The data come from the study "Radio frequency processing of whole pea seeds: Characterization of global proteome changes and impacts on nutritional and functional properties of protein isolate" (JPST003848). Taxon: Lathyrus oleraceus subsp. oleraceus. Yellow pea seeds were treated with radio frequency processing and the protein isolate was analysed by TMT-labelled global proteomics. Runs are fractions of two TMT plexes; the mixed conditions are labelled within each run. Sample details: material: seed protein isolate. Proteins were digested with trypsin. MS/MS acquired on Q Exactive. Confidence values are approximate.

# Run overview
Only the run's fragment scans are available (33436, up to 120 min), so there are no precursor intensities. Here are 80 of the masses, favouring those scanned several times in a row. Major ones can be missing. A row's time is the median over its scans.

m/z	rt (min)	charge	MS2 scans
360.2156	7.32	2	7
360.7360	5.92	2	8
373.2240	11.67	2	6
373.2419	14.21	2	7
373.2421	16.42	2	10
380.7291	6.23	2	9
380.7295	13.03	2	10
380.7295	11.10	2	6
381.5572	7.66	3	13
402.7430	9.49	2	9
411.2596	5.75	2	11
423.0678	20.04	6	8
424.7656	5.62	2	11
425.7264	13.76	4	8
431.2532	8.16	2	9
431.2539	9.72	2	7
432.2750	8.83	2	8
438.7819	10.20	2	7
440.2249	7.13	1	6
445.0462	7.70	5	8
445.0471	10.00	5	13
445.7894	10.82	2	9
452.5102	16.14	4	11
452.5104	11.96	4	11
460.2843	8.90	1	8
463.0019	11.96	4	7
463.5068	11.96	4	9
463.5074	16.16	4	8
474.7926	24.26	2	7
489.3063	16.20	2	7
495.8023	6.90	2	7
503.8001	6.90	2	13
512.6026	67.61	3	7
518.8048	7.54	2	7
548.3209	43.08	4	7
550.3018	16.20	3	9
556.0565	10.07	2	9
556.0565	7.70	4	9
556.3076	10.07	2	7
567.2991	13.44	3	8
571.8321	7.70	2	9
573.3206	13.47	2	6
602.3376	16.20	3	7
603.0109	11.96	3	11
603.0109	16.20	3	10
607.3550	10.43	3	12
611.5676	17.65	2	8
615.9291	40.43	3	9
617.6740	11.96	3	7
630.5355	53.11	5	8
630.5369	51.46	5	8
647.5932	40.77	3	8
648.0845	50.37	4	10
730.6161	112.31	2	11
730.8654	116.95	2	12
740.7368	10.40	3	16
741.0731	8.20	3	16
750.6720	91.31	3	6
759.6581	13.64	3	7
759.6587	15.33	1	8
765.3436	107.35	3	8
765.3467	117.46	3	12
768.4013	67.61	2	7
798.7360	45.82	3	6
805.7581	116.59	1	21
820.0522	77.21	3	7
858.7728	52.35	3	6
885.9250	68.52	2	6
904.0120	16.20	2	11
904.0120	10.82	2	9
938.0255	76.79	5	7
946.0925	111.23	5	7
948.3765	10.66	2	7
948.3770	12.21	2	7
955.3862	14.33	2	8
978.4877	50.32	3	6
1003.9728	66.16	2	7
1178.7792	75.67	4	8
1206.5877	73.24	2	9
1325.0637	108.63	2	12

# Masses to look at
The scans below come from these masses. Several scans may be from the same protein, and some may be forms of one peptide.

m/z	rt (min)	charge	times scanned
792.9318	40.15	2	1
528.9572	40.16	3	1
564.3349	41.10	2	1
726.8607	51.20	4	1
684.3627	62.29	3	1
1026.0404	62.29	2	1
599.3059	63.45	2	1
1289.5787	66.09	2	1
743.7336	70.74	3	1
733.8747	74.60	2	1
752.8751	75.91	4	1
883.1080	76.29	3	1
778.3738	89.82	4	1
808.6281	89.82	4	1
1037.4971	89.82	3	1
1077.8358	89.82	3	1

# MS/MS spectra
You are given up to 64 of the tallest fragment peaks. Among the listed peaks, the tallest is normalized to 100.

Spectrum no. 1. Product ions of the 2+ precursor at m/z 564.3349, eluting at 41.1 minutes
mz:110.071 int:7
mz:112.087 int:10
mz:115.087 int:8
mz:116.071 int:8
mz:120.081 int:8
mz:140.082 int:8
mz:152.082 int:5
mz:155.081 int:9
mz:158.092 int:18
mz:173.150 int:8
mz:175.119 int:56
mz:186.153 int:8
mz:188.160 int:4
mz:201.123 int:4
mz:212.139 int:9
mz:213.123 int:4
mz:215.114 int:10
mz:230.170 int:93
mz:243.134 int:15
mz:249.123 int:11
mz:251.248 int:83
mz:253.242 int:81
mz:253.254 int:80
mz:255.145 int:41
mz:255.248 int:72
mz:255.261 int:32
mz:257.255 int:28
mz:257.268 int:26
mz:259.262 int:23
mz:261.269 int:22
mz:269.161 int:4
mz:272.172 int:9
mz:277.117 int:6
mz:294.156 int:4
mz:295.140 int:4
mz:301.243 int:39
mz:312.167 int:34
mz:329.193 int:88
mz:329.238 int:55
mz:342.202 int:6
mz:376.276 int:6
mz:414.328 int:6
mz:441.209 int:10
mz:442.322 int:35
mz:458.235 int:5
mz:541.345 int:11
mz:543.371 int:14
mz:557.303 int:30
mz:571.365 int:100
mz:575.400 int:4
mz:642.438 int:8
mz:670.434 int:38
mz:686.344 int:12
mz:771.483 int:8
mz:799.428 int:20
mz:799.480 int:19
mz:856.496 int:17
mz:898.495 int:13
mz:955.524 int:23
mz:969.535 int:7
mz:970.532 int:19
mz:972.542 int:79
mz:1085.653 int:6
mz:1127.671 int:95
Proposed peptide: (+229.16)-VIEVEGPR
Confidence: 99%
Next best: none
Peak identities: 571.365 b3 | 230.170 intact tag | 329.193 y3 | 175.119 y1 | 329.238 b1 | 255.145 y2-NH3 | 301.243 a1 | 670.434 b4 | 442.322 b2 | 312.167 y3-NH3 | 557.303 y5 | 799.428 y7 | 799.480 b5 | 158.092 y1-NH3 | 856.496 b6 | 543.371 a3 | 686.344 y6 | 441.209 y4-NH3 | 112.087 Imm-R-NH3 | 272.172 y2 | 642.438 a4 | 771.483 a5 | 414.328 a2 | 342.202 internal IEV | 458.235 y4

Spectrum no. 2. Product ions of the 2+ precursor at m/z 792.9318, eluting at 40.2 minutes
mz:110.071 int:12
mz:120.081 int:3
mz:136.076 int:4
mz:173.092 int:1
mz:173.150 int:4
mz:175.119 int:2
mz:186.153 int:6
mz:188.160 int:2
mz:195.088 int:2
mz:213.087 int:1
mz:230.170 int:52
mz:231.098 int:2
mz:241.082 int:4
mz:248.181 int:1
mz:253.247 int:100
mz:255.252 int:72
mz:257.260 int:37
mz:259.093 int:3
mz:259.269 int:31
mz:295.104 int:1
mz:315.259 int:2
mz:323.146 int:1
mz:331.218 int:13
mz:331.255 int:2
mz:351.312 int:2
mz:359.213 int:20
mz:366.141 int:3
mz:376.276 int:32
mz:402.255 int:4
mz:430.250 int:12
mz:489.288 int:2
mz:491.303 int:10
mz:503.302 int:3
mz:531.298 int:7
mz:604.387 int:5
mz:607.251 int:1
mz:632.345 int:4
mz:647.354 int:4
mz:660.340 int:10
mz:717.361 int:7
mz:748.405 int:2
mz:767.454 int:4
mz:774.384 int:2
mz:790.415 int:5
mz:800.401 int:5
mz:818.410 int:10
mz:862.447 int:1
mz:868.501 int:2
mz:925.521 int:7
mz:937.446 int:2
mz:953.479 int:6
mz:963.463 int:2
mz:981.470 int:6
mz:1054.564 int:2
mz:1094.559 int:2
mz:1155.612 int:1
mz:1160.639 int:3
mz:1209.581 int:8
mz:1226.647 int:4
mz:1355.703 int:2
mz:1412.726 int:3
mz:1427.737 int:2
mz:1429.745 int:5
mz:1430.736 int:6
Proposed peptide: (+229.16)-EATEGTYIDK(+229.16)
Confidence: 99%
Next best: none
Peak identities: 230.170 intact tag | 376.276 y1 | 359.213 b1 | 331.218 a1 | 430.250 b2 | 818.410 b6 | 491.303 y2 | 660.340 b4 | 1209.581 b9 | 717.361 b5 | 531.298 b3 | 925.521 y6 | 953.479 a7 | 981.470 b7 | 604.387 y3 | 800.401 b6-H2O | 790.415 a6 | 1226.647 y9 | 402.255 a2 | 136.076 Imm-Y | 767.454 y4 | 632.345 a4 | 503.302 a3 | 1094.559 b8 | 1054.564 y7 | 963.463 b7-H2O | 868.501 y5 | 1155.612 y8

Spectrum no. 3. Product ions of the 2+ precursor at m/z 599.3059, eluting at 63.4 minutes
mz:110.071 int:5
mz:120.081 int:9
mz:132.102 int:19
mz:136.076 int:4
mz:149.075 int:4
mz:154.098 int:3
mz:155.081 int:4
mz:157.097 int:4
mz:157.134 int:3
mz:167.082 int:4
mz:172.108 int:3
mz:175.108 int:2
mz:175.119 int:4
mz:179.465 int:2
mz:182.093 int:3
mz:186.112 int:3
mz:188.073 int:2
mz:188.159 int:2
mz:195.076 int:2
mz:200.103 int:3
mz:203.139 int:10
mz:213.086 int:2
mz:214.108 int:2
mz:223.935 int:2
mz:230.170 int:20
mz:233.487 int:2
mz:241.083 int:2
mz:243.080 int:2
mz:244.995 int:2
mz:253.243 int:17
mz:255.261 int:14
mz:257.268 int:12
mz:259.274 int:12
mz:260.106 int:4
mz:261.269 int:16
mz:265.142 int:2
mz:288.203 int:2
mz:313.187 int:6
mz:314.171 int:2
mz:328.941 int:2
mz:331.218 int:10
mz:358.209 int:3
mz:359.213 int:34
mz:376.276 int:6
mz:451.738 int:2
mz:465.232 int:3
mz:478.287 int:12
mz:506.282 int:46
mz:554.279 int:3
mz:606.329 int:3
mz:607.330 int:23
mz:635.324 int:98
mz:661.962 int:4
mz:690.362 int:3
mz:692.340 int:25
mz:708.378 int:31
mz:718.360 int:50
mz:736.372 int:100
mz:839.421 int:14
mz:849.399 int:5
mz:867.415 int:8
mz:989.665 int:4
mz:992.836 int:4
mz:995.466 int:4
Proposed peptide: (+229.16)-EFETMQAL
Confidence: 99%
Next best: none
Peak identities: 736.372 b4 | 635.324 b3 | 718.360 b4-H2O | 506.282 b2 | 359.213 b1 | 708.378 a4 | 607.330 a3 | 230.170 intact tag | 132.102 y1 | 839.421 a5 | 478.287 a2 | 203.139 y2 | 331.218 a1 | 120.081 Imm-F | 867.415 b5 | 313.187 y3-H2O | 849.399 b5-H2O | 260.106 internal MQ | 995.466 b6 | 200.103 internal QA | 172.108 internal QA-CO | 314.171 y3-NH3

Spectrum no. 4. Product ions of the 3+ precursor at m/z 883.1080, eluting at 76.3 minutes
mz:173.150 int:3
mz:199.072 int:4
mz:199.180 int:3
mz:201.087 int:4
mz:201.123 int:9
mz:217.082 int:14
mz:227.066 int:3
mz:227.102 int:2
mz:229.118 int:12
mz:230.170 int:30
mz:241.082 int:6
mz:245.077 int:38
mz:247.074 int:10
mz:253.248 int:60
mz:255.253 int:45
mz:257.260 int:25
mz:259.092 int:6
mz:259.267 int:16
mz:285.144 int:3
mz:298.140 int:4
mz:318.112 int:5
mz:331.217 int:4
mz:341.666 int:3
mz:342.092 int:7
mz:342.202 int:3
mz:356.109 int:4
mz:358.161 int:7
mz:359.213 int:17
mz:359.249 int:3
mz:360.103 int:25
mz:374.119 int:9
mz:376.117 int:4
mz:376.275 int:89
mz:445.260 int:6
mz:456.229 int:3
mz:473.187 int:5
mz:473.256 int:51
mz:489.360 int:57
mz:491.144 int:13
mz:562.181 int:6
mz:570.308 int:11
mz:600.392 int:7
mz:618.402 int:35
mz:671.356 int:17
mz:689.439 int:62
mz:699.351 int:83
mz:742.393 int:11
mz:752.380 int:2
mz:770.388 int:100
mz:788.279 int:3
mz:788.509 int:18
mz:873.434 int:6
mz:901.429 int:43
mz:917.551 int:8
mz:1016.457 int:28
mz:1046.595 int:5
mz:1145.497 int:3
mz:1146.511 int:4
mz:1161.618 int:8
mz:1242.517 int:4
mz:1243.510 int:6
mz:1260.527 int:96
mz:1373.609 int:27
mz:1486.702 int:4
Proposed peptide: (+229.16)-ENPEAMDEDLIDEEVAEIK(+229.16)
Confidence: 99%
Next best: none
Peak identities: 770.388 b5 | 1260.527 b9 | 376.275 y1 | 699.351 b4 | 689.439 y4 | 489.360 y2 | 473.256 b2 | 901.429 b6 | 245.077 internal DE | 618.402 y3 | 230.170 intact tag | 1016.457 b7 | 1373.609 b10 | 360.103 internal DED | 788.509 y5 | 671.356 a4 | 359.213 b1 | 217.082 internal DE-CO | 491.144 internal MDED | 229.118 internal DL | 570.308 b3 | 742.393 a5 | 247.074 internal MD | 374.119 internal DEE | 201.123 internal DL-CO | 1161.618 y8 | 917.551 y6 | 342.092 internal DED-H2O | 358.161 internal EDL | 600.392 y3-H2O | 873.434 a6 | 259.092 internal EE | 445.260 a2 | 241.082 internal EE-H2O | 1243.510 b9-H2O isotope | 318.112 internal AMD | 473.187 internal DEDL | 1046.595 y7 | 1486.702 b11 | 356.109 internal DEE-H2O | 376.117 internal MDE | 1242.517 b9-H2O | 201.087 internal EA | 331.217 a1 | 298.140 internal PEA | 342.202 internal DLI | 227.066 internal DE-H2O | 1145.497 b8 | 456.229 b2-NH3 | 359.249 y1-NH3 | 227.102 internal PE | 752.380 b5-H2O

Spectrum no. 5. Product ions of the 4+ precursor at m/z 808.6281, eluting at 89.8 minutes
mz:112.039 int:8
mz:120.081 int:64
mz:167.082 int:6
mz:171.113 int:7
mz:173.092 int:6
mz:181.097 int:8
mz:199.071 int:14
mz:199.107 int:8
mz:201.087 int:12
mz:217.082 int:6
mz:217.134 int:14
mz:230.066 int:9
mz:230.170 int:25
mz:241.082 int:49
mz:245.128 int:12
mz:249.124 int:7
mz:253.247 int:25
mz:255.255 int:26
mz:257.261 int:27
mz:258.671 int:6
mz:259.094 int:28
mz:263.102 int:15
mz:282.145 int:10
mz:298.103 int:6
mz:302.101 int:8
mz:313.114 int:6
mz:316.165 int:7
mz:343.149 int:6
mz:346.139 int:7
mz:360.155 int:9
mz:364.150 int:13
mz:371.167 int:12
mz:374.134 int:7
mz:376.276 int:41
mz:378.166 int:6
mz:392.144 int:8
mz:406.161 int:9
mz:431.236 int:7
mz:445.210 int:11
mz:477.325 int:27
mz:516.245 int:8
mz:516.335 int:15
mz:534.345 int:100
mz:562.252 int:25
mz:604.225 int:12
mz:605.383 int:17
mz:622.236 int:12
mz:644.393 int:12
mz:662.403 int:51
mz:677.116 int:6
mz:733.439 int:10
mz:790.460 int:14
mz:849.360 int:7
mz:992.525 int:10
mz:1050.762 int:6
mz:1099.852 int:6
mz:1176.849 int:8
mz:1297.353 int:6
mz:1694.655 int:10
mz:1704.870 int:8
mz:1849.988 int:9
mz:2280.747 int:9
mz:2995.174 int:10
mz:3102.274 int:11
Proposed peptide: (+42.01)-SEFDTNIPTTFDPFAEANAEDSGAGAGTK(+229.16)
Confidence: 90%
Next best: none
Peak identities: 534.345 y3 | 120.081 Imm-F | 662.403 y5 | 241.082 b2-H2O | 376.276 y1 | 259.094 b2 | 477.325 y2 | 562.252 internal PTTFD | 230.170 intact tag | 605.383 y4 | 516.335 y3-H2O | 263.102 internal FD | 199.071 internal DT-H2O | 790.460 y7 | 217.134 internal PF-CO | 364.150 internal FDT | 644.393 y5-H2O | 245.128 internal PF | 622.236 b5 | 604.225 b5-H2O | 201.087 internal AE | 445.210 internal PFAE | 992.525 y9 | 733.439 y6 | 406.161 b3 | 360.155 internal FDP | 199.107 internal PT | 516.245 internal PFAEA | 392.144 internal EFD | 181.097 internal PT-H2O | 346.139 internal FDT-H2O | 849.360 b7 | 316.165 internal PFA | 249.124 internal TF | 171.113 internal PT-CO | 374.134 internal EFD-H2O | 258.671 y3-H2O^2 | 378.166 a3 | 173.092 internal AE-CO | 217.082 internal DT

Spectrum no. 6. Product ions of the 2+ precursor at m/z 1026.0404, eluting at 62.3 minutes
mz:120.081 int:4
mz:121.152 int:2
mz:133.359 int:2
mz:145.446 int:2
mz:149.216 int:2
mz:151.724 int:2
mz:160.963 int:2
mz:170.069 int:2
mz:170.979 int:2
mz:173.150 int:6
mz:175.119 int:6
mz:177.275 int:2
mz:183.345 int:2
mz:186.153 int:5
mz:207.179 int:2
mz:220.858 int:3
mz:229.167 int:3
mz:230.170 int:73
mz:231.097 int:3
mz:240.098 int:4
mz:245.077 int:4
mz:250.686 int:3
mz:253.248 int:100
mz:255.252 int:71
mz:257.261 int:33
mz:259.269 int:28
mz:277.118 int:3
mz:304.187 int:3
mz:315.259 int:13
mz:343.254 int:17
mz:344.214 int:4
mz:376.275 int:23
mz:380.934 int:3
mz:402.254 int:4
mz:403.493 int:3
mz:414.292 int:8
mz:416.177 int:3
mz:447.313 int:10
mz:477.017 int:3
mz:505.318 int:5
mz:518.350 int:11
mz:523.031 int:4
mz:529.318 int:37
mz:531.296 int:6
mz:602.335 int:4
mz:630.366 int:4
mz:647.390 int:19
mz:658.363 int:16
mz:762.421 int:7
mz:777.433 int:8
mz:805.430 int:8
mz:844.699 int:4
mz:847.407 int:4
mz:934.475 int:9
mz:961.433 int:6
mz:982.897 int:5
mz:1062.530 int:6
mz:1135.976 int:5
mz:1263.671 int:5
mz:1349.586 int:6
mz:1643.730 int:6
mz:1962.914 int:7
Proposed peptide: (+229.16)-LADEFEQQVDEAAK(+229.16)
Confidence: 99%
Next best: none
Peak identities: 230.170 intact tag | 529.318 b3 | 376.275 y1 | 647.390 y4 | 343.254 b1 | 658.363 b4 | 315.259 a1 | 518.350 y3 | 447.313 y2 | 934.475 b6 | 777.433 a5 | 805.430 b5 | 414.292 b2 | 762.421 y5 | 1062.530 b7 | 120.081 Imm-F | 630.366 y4-NH3

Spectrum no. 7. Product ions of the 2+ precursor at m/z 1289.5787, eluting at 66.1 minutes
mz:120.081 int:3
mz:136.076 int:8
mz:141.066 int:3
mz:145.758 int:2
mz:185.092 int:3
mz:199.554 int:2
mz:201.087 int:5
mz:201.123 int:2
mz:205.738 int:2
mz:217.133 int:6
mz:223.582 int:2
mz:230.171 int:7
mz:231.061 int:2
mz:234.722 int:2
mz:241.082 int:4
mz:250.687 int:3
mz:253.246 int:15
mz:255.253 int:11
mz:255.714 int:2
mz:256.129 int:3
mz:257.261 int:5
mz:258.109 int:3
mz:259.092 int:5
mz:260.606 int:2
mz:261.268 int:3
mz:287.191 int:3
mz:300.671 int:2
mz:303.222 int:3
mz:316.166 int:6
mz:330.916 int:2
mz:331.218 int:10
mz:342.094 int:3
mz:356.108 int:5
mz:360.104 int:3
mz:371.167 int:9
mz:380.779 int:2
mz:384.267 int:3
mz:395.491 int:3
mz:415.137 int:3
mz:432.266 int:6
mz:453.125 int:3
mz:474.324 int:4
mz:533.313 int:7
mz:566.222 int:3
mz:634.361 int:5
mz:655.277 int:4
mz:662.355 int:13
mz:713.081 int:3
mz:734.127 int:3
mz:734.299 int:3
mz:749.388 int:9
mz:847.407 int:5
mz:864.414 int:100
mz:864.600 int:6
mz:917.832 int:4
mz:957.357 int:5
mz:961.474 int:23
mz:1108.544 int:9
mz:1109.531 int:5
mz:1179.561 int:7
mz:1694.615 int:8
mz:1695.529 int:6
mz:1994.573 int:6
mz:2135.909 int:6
Proposed peptide: (+229.16)-TTTESDPFATTAAGGAEEDDLYS
Confidence: 90%
Next best: none
Peak identities: 864.414 b6 | 961.474 b7 | 662.355 b4 | 331.218 b1 | 1108.544 b8 | 749.388 b5 | 136.076 Imm-Y | 230.171 intact tag | 533.313 b3 | 432.266 b2 | 316.166 internal PFA | 634.361 a4 | 259.092 internal EE | 201.087 internal AE | 241.082 internal EE-H2O | 360.104 internal EDD | 258.109 internal GAE | 342.094 internal EDD-H2O | 303.222 a1 | 120.081 Imm-F | 231.061 internal DD

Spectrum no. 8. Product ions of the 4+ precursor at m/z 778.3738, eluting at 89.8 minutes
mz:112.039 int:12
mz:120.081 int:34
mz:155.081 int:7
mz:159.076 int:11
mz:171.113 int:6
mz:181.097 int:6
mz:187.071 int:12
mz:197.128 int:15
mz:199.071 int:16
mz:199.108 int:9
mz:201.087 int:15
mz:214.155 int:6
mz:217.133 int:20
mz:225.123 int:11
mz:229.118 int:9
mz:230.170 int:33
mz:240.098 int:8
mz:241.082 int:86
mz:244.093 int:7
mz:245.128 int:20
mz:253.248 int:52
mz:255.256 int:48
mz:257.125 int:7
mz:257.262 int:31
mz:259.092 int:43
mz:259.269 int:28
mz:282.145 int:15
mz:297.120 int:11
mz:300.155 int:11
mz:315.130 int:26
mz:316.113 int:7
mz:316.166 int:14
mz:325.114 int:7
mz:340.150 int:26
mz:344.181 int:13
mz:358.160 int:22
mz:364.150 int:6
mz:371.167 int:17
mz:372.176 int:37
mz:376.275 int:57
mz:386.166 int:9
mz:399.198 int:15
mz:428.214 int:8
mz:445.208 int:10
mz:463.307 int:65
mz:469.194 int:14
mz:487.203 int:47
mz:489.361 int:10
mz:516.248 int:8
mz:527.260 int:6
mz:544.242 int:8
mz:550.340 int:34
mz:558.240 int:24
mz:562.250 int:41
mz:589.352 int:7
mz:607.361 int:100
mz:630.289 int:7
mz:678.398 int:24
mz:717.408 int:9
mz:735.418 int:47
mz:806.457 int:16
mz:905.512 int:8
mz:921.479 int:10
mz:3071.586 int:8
Proposed peptide: (+42.01)-SELDAQIPTTFDPFAEANAEDAGAGSSK(+229.16)
Confidence: 90%
Next best: none
Peak identities: 607.361 y4 | 241.082 b2-H2O | 463.307 y2 | 376.275 y1 | 487.203 b4 | 735.418 y6 | 259.092 b2 | 562.250 internal PTTFD | 372.176 b3 | 120.081 Imm-F | 550.340 y3 | 230.170 intact tag | 315.130 internal DAQ | 340.150 internal ELD-H2O | 558.240 b5 | 678.398 y5 | 358.160 internal ELD | 217.133 internal PF-CO | 245.128 internal PF | 806.457 y7 | 201.087 internal AE | 316.166 internal PFA | 469.194 b4-H2O | 344.181 a3 | 187.071 internal DA | 300.155 internal LDA | 159.076 internal DA-CO | 445.208 internal PFAE | 921.479 y8 | 717.408 y6-H2O | 199.108 internal PT | 229.118 internal LD | 386.166 internal AEAN | 516.248 internal PFAEA | 428.214 internal LDAQ | 316.113 internal AED | 257.125 internal ANA | 244.093 internal DAG | 630.289 internal PFAEAN | 589.352 y4-H2O | 364.150 internal TFD | 181.097 internal PT-H2O | 171.113 internal PT-CO

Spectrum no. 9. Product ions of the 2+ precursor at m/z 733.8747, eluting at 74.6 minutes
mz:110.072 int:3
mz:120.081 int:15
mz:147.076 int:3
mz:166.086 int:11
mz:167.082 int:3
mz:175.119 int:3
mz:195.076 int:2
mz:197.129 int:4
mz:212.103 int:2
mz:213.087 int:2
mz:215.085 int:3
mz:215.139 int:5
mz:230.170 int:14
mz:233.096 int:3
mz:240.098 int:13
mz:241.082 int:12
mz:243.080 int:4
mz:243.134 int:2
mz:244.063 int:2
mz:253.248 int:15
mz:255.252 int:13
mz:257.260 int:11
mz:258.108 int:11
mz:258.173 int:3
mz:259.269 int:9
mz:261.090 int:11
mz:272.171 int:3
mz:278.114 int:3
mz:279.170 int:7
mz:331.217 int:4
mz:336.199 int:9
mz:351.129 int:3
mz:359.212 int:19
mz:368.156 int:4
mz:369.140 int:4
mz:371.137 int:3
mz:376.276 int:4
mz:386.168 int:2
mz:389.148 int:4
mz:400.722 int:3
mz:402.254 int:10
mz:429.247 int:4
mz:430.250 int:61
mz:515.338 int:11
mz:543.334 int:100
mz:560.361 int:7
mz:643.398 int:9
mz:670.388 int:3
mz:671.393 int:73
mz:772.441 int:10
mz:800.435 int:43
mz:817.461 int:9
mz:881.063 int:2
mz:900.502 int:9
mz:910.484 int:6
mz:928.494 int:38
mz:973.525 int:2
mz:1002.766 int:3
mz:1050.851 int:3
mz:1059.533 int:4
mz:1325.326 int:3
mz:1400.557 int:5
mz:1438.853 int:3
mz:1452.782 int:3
Proposed peptide: (+229.16)-EAIQEQMELF
Confidence: 99%
Next best: none
Peak identities: 543.334 b3 | 671.393 b4 | 430.250 b2 | 800.435 b5 | 928.494 b6 | 359.212 b1 | 120.081 Imm-F | 230.170 intact tag | 240.098 internal QE-H2O | 261.090 internal ME | 515.338 a3 | 166.086 y1 | 258.108 internal QE | 402.254 a2 | 772.441 a5 | 643.398 a4 | 900.502 a6 | 279.170 y2 | 910.484 b6-H2O | 215.139 internal EL-CO | 389.148 internal EQM | 1059.533 b7 | 331.217 a1 | 368.156 internal QEQ-H2O | 243.080 internal ME-H2O | 233.096 internal ME-CO | 371.137 internal EQM-H2O | 386.168 internal QEQ | 243.134 internal EL

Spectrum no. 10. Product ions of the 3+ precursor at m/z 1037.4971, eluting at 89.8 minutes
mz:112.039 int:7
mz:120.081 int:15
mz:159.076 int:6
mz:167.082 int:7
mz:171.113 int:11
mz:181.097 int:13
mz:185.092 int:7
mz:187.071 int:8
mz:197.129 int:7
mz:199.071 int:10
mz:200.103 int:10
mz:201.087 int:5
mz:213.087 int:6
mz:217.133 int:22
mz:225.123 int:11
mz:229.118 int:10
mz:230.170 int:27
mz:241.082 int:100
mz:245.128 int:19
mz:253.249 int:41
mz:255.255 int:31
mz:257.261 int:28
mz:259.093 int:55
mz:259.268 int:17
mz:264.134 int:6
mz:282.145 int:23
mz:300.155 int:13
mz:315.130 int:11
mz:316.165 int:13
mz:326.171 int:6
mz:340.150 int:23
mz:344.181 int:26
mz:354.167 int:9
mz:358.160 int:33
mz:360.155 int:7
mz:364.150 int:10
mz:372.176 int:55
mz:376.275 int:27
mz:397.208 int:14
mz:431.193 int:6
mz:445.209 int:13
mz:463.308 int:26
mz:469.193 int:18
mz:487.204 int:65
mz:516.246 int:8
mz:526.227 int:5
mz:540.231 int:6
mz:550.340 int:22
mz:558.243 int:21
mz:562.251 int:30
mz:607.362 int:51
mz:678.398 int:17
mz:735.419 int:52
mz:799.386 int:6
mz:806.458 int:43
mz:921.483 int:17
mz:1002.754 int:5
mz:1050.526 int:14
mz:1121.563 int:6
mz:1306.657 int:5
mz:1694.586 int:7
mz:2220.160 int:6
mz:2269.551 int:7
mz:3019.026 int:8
Same neutral mass as scan 8, at another charge and at about the same time. Shared peaks include scan 8's y1, y2, y3, y4, y5, y6, y7 and y8.
Proposed peptide: (+42.01)-SELDAQIPTTFDPFAEANAEDAGAGSSK(+229.16)
Confidence: 99%
Next best: none
Peak identities: 241.082 b2-H2O | 487.204 b4 | 259.093 b2 | 372.176 b3 | 735.419 y6 | 607.362 y4 | 806.458 y7 | 358.160 internal ELD | 562.251 internal PTTFD | 230.170 intact tag | 376.275 y1 | 344.181 a3 | 463.308 y2 | 340.150 internal ELD-H2O | 217.133 internal PF-CO | 550.340 y3 | 558.243 b5 | 245.128 internal PF | 469.193 b4-H2O | 921.483 y8 | 678.398 y5 | 120.081 Imm-F | 1050.526 y9 | 316.165 internal PFA | 300.155 internal LDA | 445.209 internal PFAE | 315.130 internal DAQ | 364.150 internal TFD | 200.103 internal AQ | 229.118 internal LD | 354.167 b3-H2O | 516.246 internal PFAEA | 187.071 internal DA | 360.155 internal FDP | 185.092 internal DP-CO | 431.193 internal DPFA | 540.231 b5-H2O | 213.087 internal DP | 1121.563 y10 | 159.076 internal DA-CO | 799.386 b7 | 201.087 internal AE

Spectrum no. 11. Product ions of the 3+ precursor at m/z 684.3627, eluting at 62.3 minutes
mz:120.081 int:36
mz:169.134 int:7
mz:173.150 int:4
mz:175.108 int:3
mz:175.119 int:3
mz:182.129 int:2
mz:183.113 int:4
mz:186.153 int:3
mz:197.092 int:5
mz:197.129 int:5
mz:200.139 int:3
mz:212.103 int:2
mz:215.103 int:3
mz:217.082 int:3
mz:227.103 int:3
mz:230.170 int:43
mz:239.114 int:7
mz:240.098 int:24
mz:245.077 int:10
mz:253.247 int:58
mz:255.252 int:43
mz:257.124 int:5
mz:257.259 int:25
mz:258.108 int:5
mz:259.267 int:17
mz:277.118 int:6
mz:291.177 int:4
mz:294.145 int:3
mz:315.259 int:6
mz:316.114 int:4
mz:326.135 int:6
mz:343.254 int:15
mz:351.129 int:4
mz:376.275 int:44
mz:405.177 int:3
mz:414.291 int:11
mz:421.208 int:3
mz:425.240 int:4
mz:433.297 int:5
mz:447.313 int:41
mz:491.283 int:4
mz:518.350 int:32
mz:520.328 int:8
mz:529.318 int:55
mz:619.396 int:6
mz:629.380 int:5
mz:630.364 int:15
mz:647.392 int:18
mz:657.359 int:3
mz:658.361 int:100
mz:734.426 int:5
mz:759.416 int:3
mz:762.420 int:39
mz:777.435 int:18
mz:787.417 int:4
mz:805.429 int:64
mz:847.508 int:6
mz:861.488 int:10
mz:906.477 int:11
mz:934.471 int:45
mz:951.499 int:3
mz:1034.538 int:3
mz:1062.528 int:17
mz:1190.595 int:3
The same neutral mass as scan 6, in a different charge state and at about the same time. Recurring here: that scan's b5, b6, b7, y1, y2, y3, y4 and y5.
Proposed peptide: (+229.16)-LADEFEQQVDEAAK(+229.16)
Confidence: 99%
Next best: none
Peak identities: 658.361 b4 | 805.429 b5 | 529.318 b3 | 934.471 b6 | 376.275 y1 | 230.170 intact tag | 447.313 y2 | 762.420 y5 | 120.081 Imm-F | 518.350 y3 | 240.098 internal EQ-H2O | 647.392 y4 | 777.435 a5 | 1062.528 b7 | 630.364 y4-NH3 | 343.254 b1 | 906.477 a6 | 414.291 b2 | 245.077 internal DE | 861.488 y6 | 315.259 a1 | 277.118 internal EF | 258.108 internal EQ | 257.124 internal QQ | 629.380 y4-H2O | 316.114 internal ADE | 787.417 b5-H2O | 217.082 internal DE-CO | 1034.538 a7 | 405.177 internal FEQ | 215.103 internal VD | 1190.595 b8

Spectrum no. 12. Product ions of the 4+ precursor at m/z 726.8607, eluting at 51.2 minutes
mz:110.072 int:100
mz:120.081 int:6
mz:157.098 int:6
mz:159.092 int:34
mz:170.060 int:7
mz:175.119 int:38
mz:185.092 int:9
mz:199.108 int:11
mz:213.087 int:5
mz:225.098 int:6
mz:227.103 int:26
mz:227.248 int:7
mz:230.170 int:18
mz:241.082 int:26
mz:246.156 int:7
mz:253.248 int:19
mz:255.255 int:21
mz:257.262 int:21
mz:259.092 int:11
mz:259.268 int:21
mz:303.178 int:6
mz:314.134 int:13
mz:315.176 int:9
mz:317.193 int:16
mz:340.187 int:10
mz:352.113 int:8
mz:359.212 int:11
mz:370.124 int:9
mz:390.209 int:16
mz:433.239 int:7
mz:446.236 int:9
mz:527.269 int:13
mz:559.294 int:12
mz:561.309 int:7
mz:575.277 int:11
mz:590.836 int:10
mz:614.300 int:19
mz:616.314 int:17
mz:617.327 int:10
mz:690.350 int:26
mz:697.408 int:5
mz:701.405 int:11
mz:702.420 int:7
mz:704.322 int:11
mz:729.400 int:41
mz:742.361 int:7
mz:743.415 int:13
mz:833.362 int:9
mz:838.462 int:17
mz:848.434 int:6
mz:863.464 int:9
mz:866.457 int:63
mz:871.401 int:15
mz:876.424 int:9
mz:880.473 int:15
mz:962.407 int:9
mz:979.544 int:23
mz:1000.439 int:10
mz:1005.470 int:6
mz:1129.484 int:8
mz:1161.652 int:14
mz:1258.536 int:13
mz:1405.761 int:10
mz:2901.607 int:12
Proposed peptide: (+229.16)-VEDGVHIISPELQEEEEQSHSQR
Confidence: 75%
Next best: none
Peak identities: 110.072 Imm-H | 866.457 b6 | 729.400 b5 | 175.119 y1 | 241.082 internal EE-H2O | 227.103 internal PE | 979.544 b7 | 614.300 y5 | 230.170 intact tag | 838.462 a6 | 390.209 y3 | 871.401 y7 | 1161.652 b9-H2O | 314.134 internal SPE | 527.269 y4 | 1258.536 y10 | 199.108 internal PE-CO | 259.092 internal EE | 701.405 a5 | 1000.439 y8 | 1405.761 b11 | 340.187 internal PEL | 185.092 internal SP | 1129.484 y9 | 742.361 y6 | 157.098 internal GV | 225.098 internal SH | 303.178 y2

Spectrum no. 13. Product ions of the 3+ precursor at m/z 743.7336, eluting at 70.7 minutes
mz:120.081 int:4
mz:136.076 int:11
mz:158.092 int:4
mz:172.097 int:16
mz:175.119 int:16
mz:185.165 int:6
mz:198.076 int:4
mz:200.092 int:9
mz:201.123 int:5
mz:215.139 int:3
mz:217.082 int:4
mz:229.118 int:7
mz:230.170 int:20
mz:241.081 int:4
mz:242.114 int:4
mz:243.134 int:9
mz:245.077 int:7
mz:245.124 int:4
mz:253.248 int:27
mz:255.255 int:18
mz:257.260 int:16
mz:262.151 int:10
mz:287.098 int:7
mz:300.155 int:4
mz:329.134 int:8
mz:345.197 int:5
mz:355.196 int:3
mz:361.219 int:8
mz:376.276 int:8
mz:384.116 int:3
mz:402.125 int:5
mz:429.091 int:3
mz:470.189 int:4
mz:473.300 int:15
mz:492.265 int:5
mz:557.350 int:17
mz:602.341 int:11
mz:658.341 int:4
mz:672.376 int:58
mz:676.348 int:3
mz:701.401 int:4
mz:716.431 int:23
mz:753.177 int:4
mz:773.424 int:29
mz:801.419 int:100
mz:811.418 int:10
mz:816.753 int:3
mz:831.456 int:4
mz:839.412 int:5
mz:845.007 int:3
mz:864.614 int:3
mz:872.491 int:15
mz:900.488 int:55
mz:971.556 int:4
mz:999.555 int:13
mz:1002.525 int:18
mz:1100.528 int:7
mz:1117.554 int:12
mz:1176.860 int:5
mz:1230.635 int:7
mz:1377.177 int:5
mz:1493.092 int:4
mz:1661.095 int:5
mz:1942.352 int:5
Proposed peptide: (+229.16)-VK(+100.02)DEVVLDGNDIELVSR
Confidence: 90%
Next best: none
Peak identities: 801.419 b4 | 672.376 b3 | 900.488 b5 | 773.424 a4 | 716.431 y6 | 230.170 intact tag | 1002.525 y9 | 557.350 b2 | 175.119 y1 | 872.491 a5 | 999.555 b6 | 1117.554 y10 | 262.151 y2 | 243.134 internal IE | 361.219 y3 | 229.118 internal EV | 1230.635 y11 | 245.077 internal DE | 1100.528 y10-NH3 | 287.098 internal DGN | 402.125 internal DGND | 201.123 internal EV-CO | 245.124 y2-NH3 | 831.456 y7 | 158.092 y1-NH3 | 971.556 a6 | 217.082 internal DE-CO | 215.139 internal IE-CO

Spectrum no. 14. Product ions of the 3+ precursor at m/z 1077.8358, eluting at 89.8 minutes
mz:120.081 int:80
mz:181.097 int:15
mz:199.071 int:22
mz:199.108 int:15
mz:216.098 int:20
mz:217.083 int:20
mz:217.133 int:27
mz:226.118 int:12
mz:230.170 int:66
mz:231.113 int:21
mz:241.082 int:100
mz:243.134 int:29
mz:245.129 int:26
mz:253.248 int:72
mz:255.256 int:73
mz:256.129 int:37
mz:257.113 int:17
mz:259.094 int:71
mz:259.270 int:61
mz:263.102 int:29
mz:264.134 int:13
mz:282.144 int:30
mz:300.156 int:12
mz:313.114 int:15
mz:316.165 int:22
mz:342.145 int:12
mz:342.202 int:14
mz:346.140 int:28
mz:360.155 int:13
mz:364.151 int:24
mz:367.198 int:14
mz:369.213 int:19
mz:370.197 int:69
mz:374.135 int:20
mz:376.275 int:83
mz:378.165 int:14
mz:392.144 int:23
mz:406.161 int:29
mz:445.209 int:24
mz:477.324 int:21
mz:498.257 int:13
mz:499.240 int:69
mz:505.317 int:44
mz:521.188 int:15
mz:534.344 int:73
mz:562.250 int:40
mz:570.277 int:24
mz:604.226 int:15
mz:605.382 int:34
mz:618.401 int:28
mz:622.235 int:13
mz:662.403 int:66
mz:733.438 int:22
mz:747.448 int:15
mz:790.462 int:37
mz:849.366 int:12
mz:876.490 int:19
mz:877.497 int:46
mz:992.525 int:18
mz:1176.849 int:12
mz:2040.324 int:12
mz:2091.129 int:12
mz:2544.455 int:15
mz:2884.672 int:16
Same neutral mass as scan 5, in a different charge state and at about the same time. Shared peaks include that scan's y1, y2, y3, y4, y5, y6, y7 and y9.
Proposed peptide: (+42.01)-SEFDTNIPTTFDPFAEANAEDSGAGAGTK(+229.16)
Confidence: 99%
Next best: none
Peak identities: 241.082 b2-H2O | 376.275 y1 | 120.081 Imm-F | 534.344 y3 | 259.094 b2 | 230.170 intact tag | 662.403 y5 | 877.497 y8 | 562.250 internal PTTFD | 790.462 y7 | 605.382 y4 | 282.144 internal PTT-H2O | 406.161 b3 | 346.140 internal FDT-H2O | 364.151 internal FDT | 445.209 internal PFAE | 392.144 internal EFD | 316.165 internal PFA | 733.438 y6 | 477.324 y2 | 216.098 internal SGA | 374.135 internal EFD-H2O | 992.525 y9 | 604.226 b5-H2O | 521.188 b4 | 378.165 a3 | 360.155 internal FDP | 622.235 b5 | 849.366 b7 | 300.156 internal PTT

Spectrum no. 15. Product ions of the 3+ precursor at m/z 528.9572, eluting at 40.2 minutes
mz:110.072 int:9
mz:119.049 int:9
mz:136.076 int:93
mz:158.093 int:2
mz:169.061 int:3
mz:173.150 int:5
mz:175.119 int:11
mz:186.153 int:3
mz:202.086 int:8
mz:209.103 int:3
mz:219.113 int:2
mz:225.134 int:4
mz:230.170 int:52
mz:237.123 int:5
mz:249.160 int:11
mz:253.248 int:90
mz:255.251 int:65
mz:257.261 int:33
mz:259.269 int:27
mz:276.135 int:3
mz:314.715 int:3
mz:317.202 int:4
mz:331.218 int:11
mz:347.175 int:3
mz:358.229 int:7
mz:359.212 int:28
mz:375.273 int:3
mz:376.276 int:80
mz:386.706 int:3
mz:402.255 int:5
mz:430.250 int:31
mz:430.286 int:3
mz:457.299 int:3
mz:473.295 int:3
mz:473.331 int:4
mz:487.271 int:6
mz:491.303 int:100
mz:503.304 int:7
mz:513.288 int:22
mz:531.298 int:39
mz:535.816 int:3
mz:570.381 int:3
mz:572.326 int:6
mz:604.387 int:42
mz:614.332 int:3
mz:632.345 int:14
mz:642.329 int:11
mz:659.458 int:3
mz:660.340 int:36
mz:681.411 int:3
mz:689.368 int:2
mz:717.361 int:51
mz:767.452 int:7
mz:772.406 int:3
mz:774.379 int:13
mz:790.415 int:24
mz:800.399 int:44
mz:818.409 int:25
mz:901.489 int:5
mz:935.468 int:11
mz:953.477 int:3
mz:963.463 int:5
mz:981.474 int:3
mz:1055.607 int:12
The same neutral mass as scan 2, at another charge and at about the same time. Recurring here: scan 2's b4, b5, b6, b7, y1, y2, y3 and y4.
Proposed peptide: (+229.16)-EATEGTYIDK(+229.16)
Confidence: 99%
Next best: none
Peak identities: 491.303 y2 | 136.076 Imm-Y | 376.276 y1 | 230.170 intact tag | 717.361 b5 | 800.399 b6-H2O | 604.387 y3 | 531.298 b3 | 660.340 b4 | 430.250 b2 | 359.212 b1 | 818.409 b6 | 790.415 a6 | 513.288 b3-H2O | 632.345 a4 | 642.329 b4-H2O | 331.218 a1 | 503.304 a3 | 767.452 y4 | 402.255 a2 | 963.463 b7-H2O | 981.474 b7 | 953.477 a7 | 473.295 y2-H2O | 689.368 a5

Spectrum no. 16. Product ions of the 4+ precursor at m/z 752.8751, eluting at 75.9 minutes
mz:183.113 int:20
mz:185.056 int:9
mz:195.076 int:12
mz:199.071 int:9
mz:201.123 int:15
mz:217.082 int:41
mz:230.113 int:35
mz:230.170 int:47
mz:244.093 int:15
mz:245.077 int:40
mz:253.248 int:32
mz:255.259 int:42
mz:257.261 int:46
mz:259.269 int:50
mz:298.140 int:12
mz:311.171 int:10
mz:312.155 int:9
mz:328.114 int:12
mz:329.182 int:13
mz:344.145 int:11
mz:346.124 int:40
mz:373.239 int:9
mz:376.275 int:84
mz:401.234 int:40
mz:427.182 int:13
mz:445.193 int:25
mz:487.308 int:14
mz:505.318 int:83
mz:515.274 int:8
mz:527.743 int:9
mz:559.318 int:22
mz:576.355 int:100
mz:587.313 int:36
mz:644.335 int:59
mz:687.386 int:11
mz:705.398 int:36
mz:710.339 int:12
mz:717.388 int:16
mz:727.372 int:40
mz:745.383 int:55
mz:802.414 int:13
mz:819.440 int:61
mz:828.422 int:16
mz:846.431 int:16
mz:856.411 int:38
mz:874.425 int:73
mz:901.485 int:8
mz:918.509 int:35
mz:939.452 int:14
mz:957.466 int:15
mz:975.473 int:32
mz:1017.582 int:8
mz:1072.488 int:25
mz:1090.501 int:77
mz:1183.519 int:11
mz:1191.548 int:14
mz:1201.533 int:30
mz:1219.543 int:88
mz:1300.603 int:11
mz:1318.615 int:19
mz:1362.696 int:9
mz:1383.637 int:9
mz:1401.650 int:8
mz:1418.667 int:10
Proposed peptide: (+229.16)-GNWGTETDEVTQVTDEVVNEAEK(+229.16)
Confidence: 99%
Next best: none
Peak identities: 576.355 y3 | 1219.543 b9 | 376.275 y1 | 505.318 y2 | 1090.501 b8 | 874.425 b6 | 819.440 y5 | 644.335 b4 | 745.383 b5 | 230.170 intact tag | 217.082 internal TD | 727.372 b5-H2O | 346.124 internal ETD | 245.077 internal DE | 401.234 b2 | 856.411 b6-H2O | 705.398 y4 | 587.313 b3 | 230.113 internal TQ | 918.509 y6 | 975.473 b7 | 1201.533 b9-H2O | 1072.488 b8-H2O | 445.193 internal TDEV | 559.318 a3 | 183.113 internal VT-H2O | 1318.615 b10 | 846.431 a6 | 717.388 a5 | 201.123 internal VT | 244.093 internal NE | 957.466 b7-H2O | 1191.548 a9 | 487.308 y2-H2O | 329.182 internal VTQ | 802.414 y5-NH3 | 328.114 internal ETD-H2O | 344.145 internal DEV | 687.386 y4-H2O | 1300.603 b10-H2O | 311.171 internal VTQ-H2O | 373.239 a2 | 199.071 internal TD-H2O | 1362.696 y10 | 1401.650 b11-H2O | 1017.582 y7 | 901.485 y6-NH3

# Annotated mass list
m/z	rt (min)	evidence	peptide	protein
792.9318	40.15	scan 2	(+229.16)-EATEGTYIDK(+229.16)	Small ribosomal subunit protein uS17 (A0A9D4X9J8)
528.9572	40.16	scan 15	(+229.16)-EATEGTYIDK(+229.16)	Small ribosomal subunit protein uS17 (A0A9D4X9J8)
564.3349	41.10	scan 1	(+229.16)-VIEVEGPR	RPL9
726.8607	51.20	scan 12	(+229.16)-VEDGVHIISPELQEEEEQSHSQR (uncertain)	-
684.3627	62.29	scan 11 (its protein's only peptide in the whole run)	(+229.16)-LADEFEQQVDEAAK(+229.16)	Alanine--tRNA ligase (A0A9D4VSK7) (rests on one peptide)
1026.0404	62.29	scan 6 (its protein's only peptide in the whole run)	(+229.16)-LADEFEQQVDEAAK(+229.16)	Alanine--tRNA ligase (A0A9D4VSK7) (rests on one peptide)
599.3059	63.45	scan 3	(+229.16)-EFETMQAL	Hyaluronan/mRNA-binding protein domain-containing protein (A0A9D4XWH1)
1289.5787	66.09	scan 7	(+229.16)-TTTESDPFATTAAGGAEEDDLYS	AAA ATPase cdc48 (A0A9D5ALG7)
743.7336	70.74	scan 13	(+229.16)-VK(+100.02)DEVVLDGNDIELVSR	RPL9
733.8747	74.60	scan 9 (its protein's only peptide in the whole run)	(+229.16)-EAIQEQMELF	atpA (rests on one peptide)
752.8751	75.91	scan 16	(+229.16)-GNWGTETDEVTQVTDEVVNEAEK(+229.16)	Hyaluronan/mRNA-binding protein domain-containing protein (A0A9D4XWH1)
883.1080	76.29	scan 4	(+229.16)-ENPEAMDEDLIDEEVAEIK(+229.16)	AAA ATPase cdc48 (A0A9D5ALG7)
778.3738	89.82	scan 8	(+42.01)-SELDAQIPTTFDPFAEANAEDAGAGSSK(+229.16)	a variant or close relative of SUI1 domain-containing protein (A0A9D4VWH2)
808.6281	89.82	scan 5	(+42.01)-SEFDTNIPTTFDPFAEANAEDSGAGAGTK(+229.16)	SUI1 domain-containing protein (A0A9D4VWH2)
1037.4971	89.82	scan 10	(+42.01)-SELDAQIPTTFDPFAEANAEDAGAGSSK(+229.16)	a variant or close relative of SUI1 domain-containing protein (A0A9D4VWH2)
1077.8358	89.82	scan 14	(+42.01)-SEFDTNIPTTFDPFAEANAEDSGAGAGTK(+229.16)	SUI1 domain-containing protein (A0A9D4VWH2)

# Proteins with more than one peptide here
- Scans 1 and 13: 2 peptides of Large ribosomal subunit protein uL6 (RPL9, P30707). These scans cover residues 24-31 and 142-158 of its 193 residues.
- Scans 3 and 16: 2 peptides of Hyaluronan/mRNA-binding protein domain-containing protein (KIW84_033284, A0A9D4XWH1). These scans cover residues 177-199 and 264-271 of its 366 residues.
- Scans 4 and 7: 2 peptides of AAA ATPase cdc48 (KIW84_057755, A0A9D5ALG7). These scans cover residues 386-404 and 453-475 of its 475 residues.
- Scans 5, 8, 10 and 14: 2 peptides of SUI1 domain-containing protein (KIW84_075362, A0A9D4VWH2) or of its close relatives.